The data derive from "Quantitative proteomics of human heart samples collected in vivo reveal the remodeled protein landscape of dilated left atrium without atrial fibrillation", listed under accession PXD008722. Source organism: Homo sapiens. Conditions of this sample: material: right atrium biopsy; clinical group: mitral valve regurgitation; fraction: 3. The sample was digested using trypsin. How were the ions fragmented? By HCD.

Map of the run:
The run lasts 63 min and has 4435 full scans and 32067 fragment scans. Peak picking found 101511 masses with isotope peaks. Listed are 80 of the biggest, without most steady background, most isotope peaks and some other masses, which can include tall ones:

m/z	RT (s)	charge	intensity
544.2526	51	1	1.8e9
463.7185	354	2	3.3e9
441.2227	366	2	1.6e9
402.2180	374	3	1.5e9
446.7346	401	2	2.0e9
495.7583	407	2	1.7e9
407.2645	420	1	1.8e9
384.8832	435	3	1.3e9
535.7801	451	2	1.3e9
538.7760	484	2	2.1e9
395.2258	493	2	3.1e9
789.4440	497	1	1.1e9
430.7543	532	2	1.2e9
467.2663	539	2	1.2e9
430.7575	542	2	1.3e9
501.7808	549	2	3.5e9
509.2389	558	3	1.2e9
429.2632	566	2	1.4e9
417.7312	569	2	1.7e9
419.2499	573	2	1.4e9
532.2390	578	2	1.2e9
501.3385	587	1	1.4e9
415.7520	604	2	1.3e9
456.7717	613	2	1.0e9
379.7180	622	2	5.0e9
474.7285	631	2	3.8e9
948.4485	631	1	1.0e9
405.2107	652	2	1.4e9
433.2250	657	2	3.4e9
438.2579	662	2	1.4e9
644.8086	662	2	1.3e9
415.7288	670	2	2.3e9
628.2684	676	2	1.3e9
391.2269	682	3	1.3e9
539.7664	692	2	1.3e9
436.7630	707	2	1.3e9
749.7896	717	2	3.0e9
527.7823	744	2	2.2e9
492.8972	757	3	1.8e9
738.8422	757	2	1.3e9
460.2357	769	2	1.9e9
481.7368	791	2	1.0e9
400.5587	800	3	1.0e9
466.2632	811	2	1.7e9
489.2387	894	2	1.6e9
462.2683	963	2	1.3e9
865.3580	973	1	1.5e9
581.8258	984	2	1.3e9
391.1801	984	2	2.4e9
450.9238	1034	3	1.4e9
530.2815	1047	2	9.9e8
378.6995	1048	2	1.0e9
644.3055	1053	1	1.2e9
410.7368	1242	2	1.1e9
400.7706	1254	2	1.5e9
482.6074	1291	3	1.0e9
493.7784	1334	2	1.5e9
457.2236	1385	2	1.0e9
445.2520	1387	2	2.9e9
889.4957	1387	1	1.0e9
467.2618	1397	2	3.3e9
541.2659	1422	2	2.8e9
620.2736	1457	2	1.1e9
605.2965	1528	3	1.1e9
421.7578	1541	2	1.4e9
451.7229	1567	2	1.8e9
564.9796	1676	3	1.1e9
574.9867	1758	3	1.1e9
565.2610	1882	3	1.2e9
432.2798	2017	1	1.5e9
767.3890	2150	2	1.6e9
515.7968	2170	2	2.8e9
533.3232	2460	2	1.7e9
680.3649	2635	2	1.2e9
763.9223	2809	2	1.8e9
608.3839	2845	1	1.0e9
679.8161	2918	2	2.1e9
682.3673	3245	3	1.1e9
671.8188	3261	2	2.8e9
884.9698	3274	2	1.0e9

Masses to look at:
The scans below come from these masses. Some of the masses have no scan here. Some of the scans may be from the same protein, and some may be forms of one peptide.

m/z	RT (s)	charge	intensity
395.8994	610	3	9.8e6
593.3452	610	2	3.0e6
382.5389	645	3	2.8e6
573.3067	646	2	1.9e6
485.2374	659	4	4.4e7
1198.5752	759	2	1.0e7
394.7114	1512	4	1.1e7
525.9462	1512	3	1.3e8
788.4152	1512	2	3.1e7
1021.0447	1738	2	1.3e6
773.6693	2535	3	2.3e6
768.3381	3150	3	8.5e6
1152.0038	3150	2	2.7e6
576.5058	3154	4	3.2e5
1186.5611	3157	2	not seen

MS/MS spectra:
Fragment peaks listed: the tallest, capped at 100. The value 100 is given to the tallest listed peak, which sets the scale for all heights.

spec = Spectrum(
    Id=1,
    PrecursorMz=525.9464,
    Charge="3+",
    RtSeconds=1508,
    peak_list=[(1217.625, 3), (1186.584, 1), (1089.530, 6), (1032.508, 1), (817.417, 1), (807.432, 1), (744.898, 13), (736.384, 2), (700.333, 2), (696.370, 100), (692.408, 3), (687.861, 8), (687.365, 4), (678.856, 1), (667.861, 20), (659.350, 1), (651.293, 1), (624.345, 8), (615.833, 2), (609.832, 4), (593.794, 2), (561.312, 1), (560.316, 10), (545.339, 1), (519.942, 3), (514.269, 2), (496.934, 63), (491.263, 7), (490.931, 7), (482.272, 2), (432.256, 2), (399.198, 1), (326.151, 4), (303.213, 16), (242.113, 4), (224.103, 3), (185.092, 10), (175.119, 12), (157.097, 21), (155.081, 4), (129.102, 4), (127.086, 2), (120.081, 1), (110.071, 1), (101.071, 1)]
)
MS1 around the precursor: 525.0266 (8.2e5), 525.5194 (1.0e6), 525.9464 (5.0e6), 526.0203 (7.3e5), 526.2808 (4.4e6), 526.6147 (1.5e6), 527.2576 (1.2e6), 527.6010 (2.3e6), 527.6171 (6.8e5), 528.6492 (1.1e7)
Explained peaks: {"175.119": "y(1) +R", "303.213": "y(2) +K", "432.256": "y(3) +E", "545.339": "y(4) +I", "692.408": "y(5) +F", "807.432": "y(6) +D", "482.272": "y(7)++ +R", "560.316": "y(9)++ +GV", "624.345": "y(10)++ +Q", "667.861": "y(11)++ +S", "696.370": "y(12)++ +G", "744.898": "y(13)++ +P", "496.934": "y(13)+++", "185.092": "b(2) +SP", "242.113": "b(3) +G", "615.833": "y(10)-NH3++", "659.350": "y(11)-NH3++", "687.365": "y(12)-H2O++", "687.861": "y(12)-NH3++", "736.384": "y(13)-NH3++", "224.103": "b(3)-H2O", "157.097": "a(2)", "519.942": "parent-H2O+++", "127.086": "internal-PG-CO", "155.081": "internal-PG", "101.071": "imm. Q", "120.081": "imm. F"}
Top candidate: SPGSQGVRDFIEKR - 99%

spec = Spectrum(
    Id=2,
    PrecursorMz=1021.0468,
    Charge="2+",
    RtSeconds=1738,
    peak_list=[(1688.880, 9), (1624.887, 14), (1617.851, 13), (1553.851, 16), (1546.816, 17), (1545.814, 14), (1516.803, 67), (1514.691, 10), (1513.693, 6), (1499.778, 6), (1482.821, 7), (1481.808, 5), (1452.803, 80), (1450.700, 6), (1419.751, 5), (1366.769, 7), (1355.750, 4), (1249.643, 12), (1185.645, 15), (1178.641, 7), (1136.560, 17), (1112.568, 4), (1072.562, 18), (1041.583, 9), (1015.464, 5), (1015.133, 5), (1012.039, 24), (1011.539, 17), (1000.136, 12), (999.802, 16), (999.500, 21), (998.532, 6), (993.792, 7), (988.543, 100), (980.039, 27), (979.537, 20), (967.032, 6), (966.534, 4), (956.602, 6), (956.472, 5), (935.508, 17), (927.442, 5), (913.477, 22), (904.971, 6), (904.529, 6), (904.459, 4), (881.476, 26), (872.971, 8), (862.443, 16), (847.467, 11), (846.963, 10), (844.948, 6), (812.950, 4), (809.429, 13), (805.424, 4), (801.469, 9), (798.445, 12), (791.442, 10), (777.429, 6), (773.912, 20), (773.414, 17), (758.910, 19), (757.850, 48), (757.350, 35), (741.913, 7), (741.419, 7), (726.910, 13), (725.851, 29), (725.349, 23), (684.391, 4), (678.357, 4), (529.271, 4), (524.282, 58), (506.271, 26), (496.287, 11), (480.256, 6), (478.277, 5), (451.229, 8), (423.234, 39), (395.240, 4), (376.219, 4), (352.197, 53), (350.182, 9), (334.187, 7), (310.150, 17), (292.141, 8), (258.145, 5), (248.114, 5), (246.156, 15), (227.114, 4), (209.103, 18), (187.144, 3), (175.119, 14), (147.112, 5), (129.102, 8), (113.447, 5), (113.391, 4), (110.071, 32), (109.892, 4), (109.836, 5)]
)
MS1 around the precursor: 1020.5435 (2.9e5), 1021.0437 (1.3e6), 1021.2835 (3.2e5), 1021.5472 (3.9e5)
Explained peaks: no ion series assigned
Top candidate: no confident match

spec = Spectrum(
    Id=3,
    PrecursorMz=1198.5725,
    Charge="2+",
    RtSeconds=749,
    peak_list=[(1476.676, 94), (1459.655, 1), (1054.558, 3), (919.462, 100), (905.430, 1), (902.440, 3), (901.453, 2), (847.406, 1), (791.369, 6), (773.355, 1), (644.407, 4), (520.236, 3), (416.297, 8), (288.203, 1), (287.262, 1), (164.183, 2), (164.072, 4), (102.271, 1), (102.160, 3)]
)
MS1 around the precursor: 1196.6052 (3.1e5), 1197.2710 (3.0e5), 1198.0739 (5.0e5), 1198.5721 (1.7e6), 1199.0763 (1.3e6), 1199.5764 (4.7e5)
Explained peaks: no ion series assigned
Top candidate: no confident match

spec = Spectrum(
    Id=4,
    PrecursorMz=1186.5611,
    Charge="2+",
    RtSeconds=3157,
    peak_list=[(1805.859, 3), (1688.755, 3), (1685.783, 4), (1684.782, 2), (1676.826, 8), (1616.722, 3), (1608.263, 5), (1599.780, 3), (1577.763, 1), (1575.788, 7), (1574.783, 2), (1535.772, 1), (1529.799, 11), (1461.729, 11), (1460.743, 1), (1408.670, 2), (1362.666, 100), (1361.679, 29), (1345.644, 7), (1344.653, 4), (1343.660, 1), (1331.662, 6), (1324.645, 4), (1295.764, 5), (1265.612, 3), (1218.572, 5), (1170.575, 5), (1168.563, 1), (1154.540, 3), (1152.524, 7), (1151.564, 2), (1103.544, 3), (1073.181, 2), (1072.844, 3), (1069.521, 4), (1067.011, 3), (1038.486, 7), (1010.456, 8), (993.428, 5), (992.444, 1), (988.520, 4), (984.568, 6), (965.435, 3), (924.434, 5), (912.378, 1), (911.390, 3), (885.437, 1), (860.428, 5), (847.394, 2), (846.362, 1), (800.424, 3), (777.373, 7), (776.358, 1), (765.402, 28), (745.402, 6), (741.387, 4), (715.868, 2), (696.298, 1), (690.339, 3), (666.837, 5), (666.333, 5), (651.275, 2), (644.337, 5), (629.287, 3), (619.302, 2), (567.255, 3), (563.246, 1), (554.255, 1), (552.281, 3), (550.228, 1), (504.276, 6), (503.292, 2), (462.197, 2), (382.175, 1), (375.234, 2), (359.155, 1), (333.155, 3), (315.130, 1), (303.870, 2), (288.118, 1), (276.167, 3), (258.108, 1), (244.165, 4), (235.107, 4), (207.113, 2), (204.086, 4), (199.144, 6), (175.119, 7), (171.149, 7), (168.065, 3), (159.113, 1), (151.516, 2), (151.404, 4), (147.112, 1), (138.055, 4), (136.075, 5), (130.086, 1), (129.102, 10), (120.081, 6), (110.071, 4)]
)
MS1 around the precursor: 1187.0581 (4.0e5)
Explained peaks: {"175.119": "y(1) +R", "276.167": "y(2) +T", "375.234": "y(3) +V", "504.276": "y(4) +Q[+0.9840]", "619.302": "y(5) +D", "690.339": "y(6) +A", "777.373": "y(7) +S", "924.434": "y(8) +F", "1038.486": "y(9) +N", "1152.524": "y(10) +N", "1265.612": "y(11) +L", "1362.666": "y(12) +P", "1461.729": "y(13) +V", "1575.788": "y(14) +N", "1676.826": "y(15) +T", "1805.859": "y(16) +E", "1069.521": "y(19)++ +FGQ", "235.107": "b(2) +YA", "382.175": "b(3) +F", "567.255": "b(5) +GQ", "696.298": "b(6) +E", "911.390": "b(8) +TN", "1010.456": "b(9) +V", "1344.653": "y(12)-H2O", "1345.644": "y(12)-NH3", "550.228": "b(5)-NH3", "992.444": "b(9)-H2O", "993.428": "b(9)-NH3", "207.113": "a(2)", "258.108": "internal-QE", "315.130": "internal-GQE", "333.155": "internal-FGQ", "359.155": "internal-QET", "462.197": "internal-FGQE", "120.081": "imm. F", "136.075": "imm. Y"}
Top candidate: YAFGQETNVPLNNFSADQ[+0.9840]VTR - 98%

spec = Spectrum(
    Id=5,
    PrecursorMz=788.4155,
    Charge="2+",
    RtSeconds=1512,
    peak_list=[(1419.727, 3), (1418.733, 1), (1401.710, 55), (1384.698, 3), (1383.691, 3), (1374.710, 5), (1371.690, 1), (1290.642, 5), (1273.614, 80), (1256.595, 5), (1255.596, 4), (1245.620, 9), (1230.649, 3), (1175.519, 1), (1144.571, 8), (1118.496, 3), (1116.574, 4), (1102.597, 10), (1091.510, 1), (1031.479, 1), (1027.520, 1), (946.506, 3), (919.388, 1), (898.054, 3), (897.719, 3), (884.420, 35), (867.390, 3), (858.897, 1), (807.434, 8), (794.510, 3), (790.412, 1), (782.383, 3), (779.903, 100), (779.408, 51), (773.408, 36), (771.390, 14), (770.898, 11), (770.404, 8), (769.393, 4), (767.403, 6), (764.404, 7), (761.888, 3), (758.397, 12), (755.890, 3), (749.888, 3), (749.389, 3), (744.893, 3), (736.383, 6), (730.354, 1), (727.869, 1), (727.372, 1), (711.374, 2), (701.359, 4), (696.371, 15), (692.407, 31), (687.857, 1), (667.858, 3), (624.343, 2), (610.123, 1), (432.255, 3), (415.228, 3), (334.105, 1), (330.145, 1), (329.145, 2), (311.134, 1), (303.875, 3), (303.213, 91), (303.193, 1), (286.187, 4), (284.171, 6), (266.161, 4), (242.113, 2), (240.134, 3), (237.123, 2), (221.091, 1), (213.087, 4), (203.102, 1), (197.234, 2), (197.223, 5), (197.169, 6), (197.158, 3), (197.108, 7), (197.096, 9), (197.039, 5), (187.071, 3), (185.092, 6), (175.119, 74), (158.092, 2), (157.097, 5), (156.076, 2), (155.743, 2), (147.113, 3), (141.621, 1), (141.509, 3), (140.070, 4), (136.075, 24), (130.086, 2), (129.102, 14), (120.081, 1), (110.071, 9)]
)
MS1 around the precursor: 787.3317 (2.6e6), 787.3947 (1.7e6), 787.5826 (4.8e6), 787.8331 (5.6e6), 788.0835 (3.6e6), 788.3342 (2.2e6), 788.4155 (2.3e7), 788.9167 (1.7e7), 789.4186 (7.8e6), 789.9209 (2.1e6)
Same neutral mass as scan 1, in a different charge state and at about the same time. Shared peaks include scan 1's y(2), y(3), y(5), y(6), y(10)++, y(11)++, y(12)++ and y(13)++.
Explained peaks: {"175.119": "y(1) +R", "303.213": "y(2) +K", "432.255": "y(3) +E", "692.407": "y(5) +FI", "807.434": "y(6) +D", "624.343": "y(10)++", "667.858": "y(11)++ +S", "696.371": "y(12)++ +G", "744.893": "y(13)++ +P", "185.092": "b(2) +SP", "242.113": "b(3) +G", "329.145": "b(4) +S", "769.393": "b(8)", "884.420": "b(9) +D", "1031.479": "b(10) +F", "1144.571": "b(11) +I", "1273.614": "b(12) +E", "1401.710": "b(13) +K", "701.359": "b(13)++", "158.092": "y(1)-NH3", "286.187": "y(2)-NH3", "415.228": "y(3)-NH3", "790.412": "y(6)-NH3", "946.506": "y(7)-NH3", "1102.597": "y(9)-NH3", "1230.649": "y(10)-NH3", "1374.710": "y(12)-NH3", "687.857": "y(12)-NH3++", "736.383": "y(13)-NH3++", "311.134": "b(4)-H2O", "867.390": "b(9)-NH3", "1255.596": "b(12)-H2O", "1256.595": "b(12)-NH3", "1383.691": "b(13)-H2O", "157.097": "a(2)", "1116.574": "a(11)", "1245.620": "a(12)", "779.408": "parent-H2O++", "779.903": "parent-NH3++", "120.081": "imm. F", "1384.698": "b(13)-H2O isotope"}
Top candidate: SPGSQGVRDFIEKR - 99%

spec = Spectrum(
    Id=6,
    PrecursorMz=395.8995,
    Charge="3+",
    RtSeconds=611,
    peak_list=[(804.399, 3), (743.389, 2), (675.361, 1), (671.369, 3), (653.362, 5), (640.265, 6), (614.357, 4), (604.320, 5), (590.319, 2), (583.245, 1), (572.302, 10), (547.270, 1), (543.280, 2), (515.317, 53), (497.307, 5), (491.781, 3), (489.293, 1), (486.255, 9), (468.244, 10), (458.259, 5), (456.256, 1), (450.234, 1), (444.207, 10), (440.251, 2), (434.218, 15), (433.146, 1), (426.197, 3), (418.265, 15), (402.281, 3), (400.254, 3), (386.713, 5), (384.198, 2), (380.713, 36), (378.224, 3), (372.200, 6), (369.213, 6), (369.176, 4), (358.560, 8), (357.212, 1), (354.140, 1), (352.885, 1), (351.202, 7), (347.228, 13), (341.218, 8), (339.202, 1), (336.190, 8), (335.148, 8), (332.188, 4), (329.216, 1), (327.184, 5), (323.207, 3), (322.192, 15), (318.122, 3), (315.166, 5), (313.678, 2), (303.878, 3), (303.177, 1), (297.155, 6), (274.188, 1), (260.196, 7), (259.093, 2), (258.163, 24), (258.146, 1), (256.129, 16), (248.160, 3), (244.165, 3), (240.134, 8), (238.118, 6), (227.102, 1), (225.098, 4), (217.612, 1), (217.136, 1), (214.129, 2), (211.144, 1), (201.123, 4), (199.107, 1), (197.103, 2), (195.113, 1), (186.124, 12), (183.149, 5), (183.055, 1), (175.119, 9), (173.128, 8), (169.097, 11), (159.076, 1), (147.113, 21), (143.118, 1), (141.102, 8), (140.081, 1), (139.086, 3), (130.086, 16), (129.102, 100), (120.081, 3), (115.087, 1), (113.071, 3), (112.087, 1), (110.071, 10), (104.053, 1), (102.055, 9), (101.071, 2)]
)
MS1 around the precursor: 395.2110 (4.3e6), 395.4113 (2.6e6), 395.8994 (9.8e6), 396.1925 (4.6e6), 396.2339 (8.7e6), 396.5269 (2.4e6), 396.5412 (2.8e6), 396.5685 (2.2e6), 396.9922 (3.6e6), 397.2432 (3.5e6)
Explained peaks: {"147.113": "y(1) +K", "260.196": "y(2) +L", "347.228": "y(3) +S", "418.265": "y(4) +A", "515.317": "y(5) +P", "258.163": "y(5)++", "186.124": "b(2) +GK", "315.166": "b(3) +E", "444.207": "b(4) +E", "572.302": "b(5) +K", "671.369": "b(6) +V", "336.190": "b(6)++", "129.102": "y(1)-H2O", "130.086": "y(1)-NH3", "329.216": "y(3)-H2O", "400.254": "y(4)-H2O", "201.123": "y(4)-NH3++", "497.307": "y(5)-H2O", "491.781": "y(9)-H2O++", "169.097": "b(2)-NH3", "297.155": "b(3)-H2O", "426.197": "b(4)-H2O", "653.362": "b(6)-H2O", "327.184": "b(6)-H2O++", "238.118": "internal-PAS-H2O", "256.129": "internal-PAS", "339.202": "internal-EKV-H2O", "357.212": "internal-EKV", "369.213": "internal-PASL", "486.255": "internal-EEKV", "102.055": "imm. E"}
Top candidate: GKEEKVPASLK - 99%

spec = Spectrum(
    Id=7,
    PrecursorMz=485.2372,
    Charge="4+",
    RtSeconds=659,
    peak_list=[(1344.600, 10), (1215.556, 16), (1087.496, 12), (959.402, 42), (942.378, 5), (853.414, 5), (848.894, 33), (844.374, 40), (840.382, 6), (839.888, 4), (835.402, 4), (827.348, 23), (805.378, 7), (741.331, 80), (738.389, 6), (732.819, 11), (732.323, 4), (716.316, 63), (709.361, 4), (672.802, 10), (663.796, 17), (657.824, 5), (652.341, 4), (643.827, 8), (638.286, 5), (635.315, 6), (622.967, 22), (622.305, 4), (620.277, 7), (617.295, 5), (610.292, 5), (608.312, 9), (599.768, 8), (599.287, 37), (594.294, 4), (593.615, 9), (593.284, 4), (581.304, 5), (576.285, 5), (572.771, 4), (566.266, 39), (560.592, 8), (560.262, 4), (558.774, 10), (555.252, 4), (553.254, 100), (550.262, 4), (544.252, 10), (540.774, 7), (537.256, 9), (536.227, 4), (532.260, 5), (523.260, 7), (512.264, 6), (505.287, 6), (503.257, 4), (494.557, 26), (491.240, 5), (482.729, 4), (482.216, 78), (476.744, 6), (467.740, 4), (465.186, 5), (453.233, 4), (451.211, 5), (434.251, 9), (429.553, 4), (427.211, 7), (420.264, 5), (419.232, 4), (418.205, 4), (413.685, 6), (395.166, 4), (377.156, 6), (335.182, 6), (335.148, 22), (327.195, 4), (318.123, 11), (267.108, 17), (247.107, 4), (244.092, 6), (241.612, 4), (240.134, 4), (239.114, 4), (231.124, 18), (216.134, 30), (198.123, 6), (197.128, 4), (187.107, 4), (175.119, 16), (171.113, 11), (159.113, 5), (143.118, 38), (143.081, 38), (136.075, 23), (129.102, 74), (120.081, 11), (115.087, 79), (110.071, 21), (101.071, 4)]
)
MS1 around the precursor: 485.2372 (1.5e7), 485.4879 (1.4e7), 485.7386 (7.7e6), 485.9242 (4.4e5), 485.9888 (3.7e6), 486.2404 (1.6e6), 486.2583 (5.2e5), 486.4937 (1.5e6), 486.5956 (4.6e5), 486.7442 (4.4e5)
Explained peaks: {"175.119": "y(1) +R", "335.148": "y(2) +C[+57.0215]", "482.216": "y(3) +F", "241.612": "y(3)++", "553.254": "y(4) +A", "716.316": "y(5) +Y", "844.374": "y(6) +Q", "959.402": "y(7) +D", "1087.496": "y(8) +K", "544.252": "y(8)++", "1215.556": "y(9) +Q", "1344.600": "y(10) +E", "672.802": "y(10)++", "741.331": "y(11)++ +H", "494.557": "y(11)+++", "805.378": "y(12)++ +K", "537.256": "y(12)+++", "848.894": "y(13)++ +S", "566.266": "y(13)+++", "599.287": "y(14)+++ +V", "622.967": "y(15)+++ +A", "143.081": "b(2) +AA", "318.123": "y(2)-NH3", "465.186": "y(3)-NH3", "536.227": "y(4)-NH3", "827.348": "y(6)-NH3", "942.378": "y(7)-NH3", "599.768": "y(9)-NH3++", "663.796": "y(10)-H2O++", "732.323": "y(11)-H2O++", "732.819": "y(11)-NH3++", "839.888": "y(13)-H2O++", "840.382": "y(13)-NH3++", "115.087": "a(2)", "143.118": "internal-AV-CO", "159.113": "internal-VS-CO", "171.113": "internal-AV", "187.107": "internal-VS", "198.123": "internal-SK-H2O", "216.134": "internal-SK", "239.114": "internal-HE-CO", "244.092": "internal-DQ", "267.108": "internal-HE", "377.156": "internal-HEQ-H2O", "395.166": "internal-HEQ", "523.260": "internal-KHEQ", "101.071": "imm. Q", "110.071": "imm. H", "120.081": "imm. F", "136.075": "imm. Y"}
Top candidate: AAVSKHEQKDQYAFC[+57.0215]R - 99%

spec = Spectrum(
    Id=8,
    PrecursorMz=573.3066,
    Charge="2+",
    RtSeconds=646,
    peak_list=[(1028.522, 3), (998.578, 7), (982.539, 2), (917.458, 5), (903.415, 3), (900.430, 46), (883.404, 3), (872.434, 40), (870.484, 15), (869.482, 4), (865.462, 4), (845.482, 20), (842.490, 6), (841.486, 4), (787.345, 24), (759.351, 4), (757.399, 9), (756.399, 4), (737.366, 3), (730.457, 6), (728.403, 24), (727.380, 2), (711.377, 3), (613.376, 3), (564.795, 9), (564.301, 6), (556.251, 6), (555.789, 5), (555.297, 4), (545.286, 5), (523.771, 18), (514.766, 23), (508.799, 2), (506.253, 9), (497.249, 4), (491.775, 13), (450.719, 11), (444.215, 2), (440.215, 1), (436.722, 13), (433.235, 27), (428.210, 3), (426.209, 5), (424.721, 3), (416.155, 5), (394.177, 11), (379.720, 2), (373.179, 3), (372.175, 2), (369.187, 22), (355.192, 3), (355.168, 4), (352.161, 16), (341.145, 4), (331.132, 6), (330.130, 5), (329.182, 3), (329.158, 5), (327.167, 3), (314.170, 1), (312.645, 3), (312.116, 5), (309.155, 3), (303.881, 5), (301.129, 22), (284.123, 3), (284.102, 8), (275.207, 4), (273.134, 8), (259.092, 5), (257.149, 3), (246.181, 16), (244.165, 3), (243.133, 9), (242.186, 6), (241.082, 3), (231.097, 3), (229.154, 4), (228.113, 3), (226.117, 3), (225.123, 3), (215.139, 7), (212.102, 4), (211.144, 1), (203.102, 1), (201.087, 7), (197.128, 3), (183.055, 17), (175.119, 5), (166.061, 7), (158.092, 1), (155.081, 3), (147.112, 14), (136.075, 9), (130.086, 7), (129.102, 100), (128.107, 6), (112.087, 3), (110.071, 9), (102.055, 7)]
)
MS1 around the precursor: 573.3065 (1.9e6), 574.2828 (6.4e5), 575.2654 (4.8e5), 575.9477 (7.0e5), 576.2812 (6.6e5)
Explained peaks: {"246.181": "y(2) +KV", "730.457": "y(6)", "845.482": "y(7) +D", "982.539": "y(8) +H", "491.775": "y(8)++", "301.129": "b(2) +YH", "416.155": "b(3) +D", "787.345": "b(6) +RTN", "394.177": "b(6)++", "900.430": "b(7) +L", "450.719": "b(7)++", "1028.522": "b(8) +K", "514.766": "b(8)++", "229.154": "y(2)-NH3", "883.404": "b(7)-NH3", "506.253": "b(8)-NH3++", "273.134": "a(2)", "759.351": "a(6)", "872.434": "a(7)", "564.301": "parent-H2O++", "564.795": "parent-NH3++", "329.182": "internal-TNL", "373.179": "internal-DRT", "110.071": "imm. H", "112.087": "imm. R-NH3", "136.075": "imm. Y"}
Top candidate: YHDRTNLKV - 99%

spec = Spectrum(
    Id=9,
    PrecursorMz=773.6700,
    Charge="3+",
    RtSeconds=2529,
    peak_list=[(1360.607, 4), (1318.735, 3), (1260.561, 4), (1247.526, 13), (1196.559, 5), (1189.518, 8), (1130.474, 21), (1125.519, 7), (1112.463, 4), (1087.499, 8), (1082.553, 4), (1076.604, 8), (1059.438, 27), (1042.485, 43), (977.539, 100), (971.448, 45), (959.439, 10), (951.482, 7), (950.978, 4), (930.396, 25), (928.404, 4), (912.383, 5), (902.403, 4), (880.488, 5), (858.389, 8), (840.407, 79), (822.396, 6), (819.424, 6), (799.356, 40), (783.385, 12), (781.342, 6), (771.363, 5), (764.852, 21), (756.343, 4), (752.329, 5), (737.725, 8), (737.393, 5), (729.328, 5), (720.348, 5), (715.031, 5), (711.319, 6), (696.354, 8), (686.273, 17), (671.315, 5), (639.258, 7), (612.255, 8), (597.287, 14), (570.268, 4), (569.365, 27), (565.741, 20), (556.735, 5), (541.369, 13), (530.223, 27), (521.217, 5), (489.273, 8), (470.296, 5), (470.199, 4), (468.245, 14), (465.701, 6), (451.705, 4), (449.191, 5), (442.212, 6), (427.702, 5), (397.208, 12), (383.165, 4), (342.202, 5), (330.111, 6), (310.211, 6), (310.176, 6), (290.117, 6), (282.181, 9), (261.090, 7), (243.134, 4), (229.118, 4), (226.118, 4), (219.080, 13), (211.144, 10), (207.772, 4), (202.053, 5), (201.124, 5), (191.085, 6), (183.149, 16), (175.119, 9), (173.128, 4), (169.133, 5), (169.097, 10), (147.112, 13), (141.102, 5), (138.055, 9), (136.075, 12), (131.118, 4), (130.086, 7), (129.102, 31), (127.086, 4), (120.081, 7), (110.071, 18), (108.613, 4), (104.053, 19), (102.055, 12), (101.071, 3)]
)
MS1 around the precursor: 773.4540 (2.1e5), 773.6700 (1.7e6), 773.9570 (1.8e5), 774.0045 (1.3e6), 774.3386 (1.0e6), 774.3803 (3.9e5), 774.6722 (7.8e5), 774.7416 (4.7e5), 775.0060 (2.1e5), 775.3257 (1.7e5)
Explained peaks: {"147.112": "y(1) +K", "310.176": "y(2) +Y", "397.208": "y(3) +S", "468.245": "y(4) +A", "597.287": "y(5) +E", "696.354": "y(6) +V", "783.385": "y(7) +S", "840.407": "y(8) +G", "971.448": "y(9) +M", "1042.485": "y(10) +A", "1189.518": "y(11) +M[+15.9949]", "1260.561": "y(12) +A", "383.165": "b(4)", "470.199": "b(5) +S", "686.273": "b(7) +TD", "799.356": "b(8) +L", "930.396": "b(9) +M", "465.701": "b(9)++", "1059.438": "b(10) +E", "530.223": "b(10)++", "1130.474": "b(11) +A", "565.741": "b(11)++", "639.258": "b(12)++ +M[+15.9949]", "129.102": "y(1)-H2O", "130.086": "y(1)-NH3", "822.396": "y(8)-H2O", "1125.519": "y(11)-CH4SO", "1196.559": "y(12)-CH4SO", "781.342": "b(8)-H2O", "912.383": "b(9)-H2O", "521.217": "b(10)-H2O++", "1112.463": "b(11)-H2O", "556.735": "b(11)-H2O++", "771.363": "a(8)", "902.403": "a(9)", "191.085": "internal-AM[+15.9949]-CO", "201.124": "internal-DL-CO", "219.080": "internal-AM[+15.9949]", "229.118": "internal-DL", "261.090": "internal-ME", "290.117": "internal-AM[+15.9949]A", "102.055": "imm. E", "104.053": "imm. M", "110.071": "imm. H", "136.075": "imm. Y"}
Top candidate: ASSHSTDLMEAM[+15.9949]AMGSVEASYK - 99%

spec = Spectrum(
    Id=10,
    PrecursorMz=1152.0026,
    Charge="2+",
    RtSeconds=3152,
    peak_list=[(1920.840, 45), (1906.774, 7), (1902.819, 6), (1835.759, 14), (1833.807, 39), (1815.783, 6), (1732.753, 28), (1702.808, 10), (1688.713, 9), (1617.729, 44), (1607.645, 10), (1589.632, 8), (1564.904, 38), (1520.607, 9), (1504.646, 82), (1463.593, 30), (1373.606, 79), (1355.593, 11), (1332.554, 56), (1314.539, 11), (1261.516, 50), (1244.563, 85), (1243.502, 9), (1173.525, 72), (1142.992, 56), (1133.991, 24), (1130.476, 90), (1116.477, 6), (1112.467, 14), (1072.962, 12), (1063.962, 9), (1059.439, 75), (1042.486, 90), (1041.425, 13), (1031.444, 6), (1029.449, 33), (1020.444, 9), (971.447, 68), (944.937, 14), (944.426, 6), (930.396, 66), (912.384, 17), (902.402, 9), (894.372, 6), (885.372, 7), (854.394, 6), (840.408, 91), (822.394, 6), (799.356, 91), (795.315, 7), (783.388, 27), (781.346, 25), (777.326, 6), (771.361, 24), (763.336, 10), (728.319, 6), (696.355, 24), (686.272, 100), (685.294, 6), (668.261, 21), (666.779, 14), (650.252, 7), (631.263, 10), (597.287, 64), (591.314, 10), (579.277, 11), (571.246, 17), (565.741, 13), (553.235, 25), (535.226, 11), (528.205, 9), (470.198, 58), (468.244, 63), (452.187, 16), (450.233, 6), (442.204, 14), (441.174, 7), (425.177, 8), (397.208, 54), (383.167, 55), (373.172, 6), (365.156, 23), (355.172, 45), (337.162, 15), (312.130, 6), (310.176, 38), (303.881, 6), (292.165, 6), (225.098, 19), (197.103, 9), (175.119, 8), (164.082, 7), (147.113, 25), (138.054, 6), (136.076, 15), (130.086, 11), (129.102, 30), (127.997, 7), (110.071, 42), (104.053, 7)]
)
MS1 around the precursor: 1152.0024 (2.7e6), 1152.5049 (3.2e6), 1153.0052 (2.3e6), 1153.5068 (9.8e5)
Relative to scan 9, the neutral mass is about 16.00 Da lighter. Recurring here: that scan's y(3), y(4), y(5), y(6), y(7), y(8), y(9) and y(10). Shifted by that mass, divided by the ion's charge: that scan's b(12)++ to 631.263, y(11) to 1173.525, y(12) to 1244.563.
Explained peaks: {"147.113": "y(1) +K", "310.176": "y(2) +Y", "397.208": "y(3) +S", "468.244": "y(4) +A", "597.287": "y(5) +E", "696.355": "y(6) +V", "783.388": "y(7) +S", "840.408": "y(8) +G", "971.447": "y(9) +M", "1042.486": "y(10) +A", "1173.525": "y(11) +M", "1244.563": "y(12) +A", "1373.606": "y(13) +E", "1504.646": "y(14) +M", "1617.729": "y(15) +L", "1732.753": "y(16) +D", "1833.807": "y(17) +T", "1920.840": "y(18) +S", "1029.449": "y(19)++ +H", "1072.962": "y(20)++ +S", "1116.477": "y(21)++ +S", "383.167": "b(4)", "470.198": "b(5) +S", "571.246": "b(6) +T", "686.272": "b(7) +D", "799.356": "b(8) +L", "930.396": "b(9) +M", "1059.439": "b(10) +E", "1130.476": "b(11) +A", "565.741": "b(11)++", "1261.516": "b(12) +M", "631.263": "b(12)++", "1332.554": "b(13) +A", "666.779": "b(13)++", "1463.593": "b(14) +M", "1520.607": "b(15) +G", "1607.645": "b(16) +S", "1835.759": "b(18) +VE", "129.102": "y(1)-H2O", "130.086": "y(1)-NH3", "292.165": "y(2)-H2O", "450.233": "y(4)-H2O", "579.277": "y(5)-H2O", "822.394": "y(8)-H2O", "1355.593": "y(13)-H2O", "1815.783": "y(17)-H2O", "1902.819": "y(18)-H2O", "1020.444": "y(19)-H2O++", "1063.962": "y(20)-H2O++", "365.156": "b(4)-H2O", "452.187": "b(5)-H2O", "553.235": "b(6)-H2O", "668.261": "b(7)-H2O", "781.346": "b(8)-H2O", "912.384": "b(9)-H2O", "1041.425": "b(10)-H2O", "1112.467": "b(11)-H2O", "1243.502": "b(12)-H2O", "1314.539": "b(13)-H2O", "1589.632": "b(16)-H2O", "795.315": "b(16)-H2O++", "1688.713": "b(17)-H2O", "355.172": "a(4)", "442.204": "a(5)", "771.361": "a(8)", "902.402": "a(9)", "1031.444": "a(10)", "1142.992": "parent-H2O++", "197.103": "internal-SH-CO", "225.098": "internal-SH", "312.130": "internal-SSH", "373.172": "internal-GSVE", "441.174": "internal-HSTD", "104.053": "imm. M", "110.071": "imm. H", "136.076": "imm. Y"}
Top candidate: ASSHSTDLMEAMAMGSVEASYK - 99%

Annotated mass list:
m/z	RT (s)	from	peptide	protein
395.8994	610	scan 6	GKEEKVPASLK	TRDN
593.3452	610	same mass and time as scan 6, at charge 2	GKEEKVPASLK	TRDN
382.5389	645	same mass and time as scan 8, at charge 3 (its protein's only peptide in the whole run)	YHDRTNLKV	MRPL35 (rests on one peptide)
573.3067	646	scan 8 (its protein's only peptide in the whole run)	YHDRTNLKV	MRPL35 (rests on one peptide)
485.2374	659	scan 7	AAVSKHEQKDQYAFC[+57.0215]R	TRDN
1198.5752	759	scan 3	no label	-
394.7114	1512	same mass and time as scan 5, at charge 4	SPGSQGVRDFIEKR	NDUFA2
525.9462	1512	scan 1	SPGSQGVRDFIEKR	NDUFA2
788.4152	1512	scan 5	SPGSQGVRDFIEKR	NDUFA2
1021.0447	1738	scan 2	no label	-
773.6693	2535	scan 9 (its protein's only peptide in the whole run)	ASSHSTDLMEAM[+15.9949]AMGSVEASYK	PKM (rests on one peptide)
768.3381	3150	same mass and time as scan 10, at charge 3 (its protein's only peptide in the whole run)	ASSHSTDLMEAMAMGSVEASYK	PKM (rests on one peptide)
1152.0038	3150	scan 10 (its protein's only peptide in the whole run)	ASSHSTDLMEAMAMGSVEASYK	PKM (rests on one peptide)
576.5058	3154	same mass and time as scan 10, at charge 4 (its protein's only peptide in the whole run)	ASSHSTDLMEAMAMGSVEASYK	PKM (rests on one peptide)
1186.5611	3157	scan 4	YAFGQETNVPLNNFSADQ[+0.9840]VTR	NDUFA2

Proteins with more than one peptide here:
- Scans 1, 4 and 5: 2 peptides of NADH dehydrogenase [ubiquinone] 1 alpha subcomplex subunit 2 (NDUFA2, O43678). These scans cover residues 27-40 and 69-89 of its 99 residues.
- Scans 6 and 7: 2 peptides of Triadin (TRDN, Q13061). These scans cover residues 256-271 and 478-488 of its 729 residues.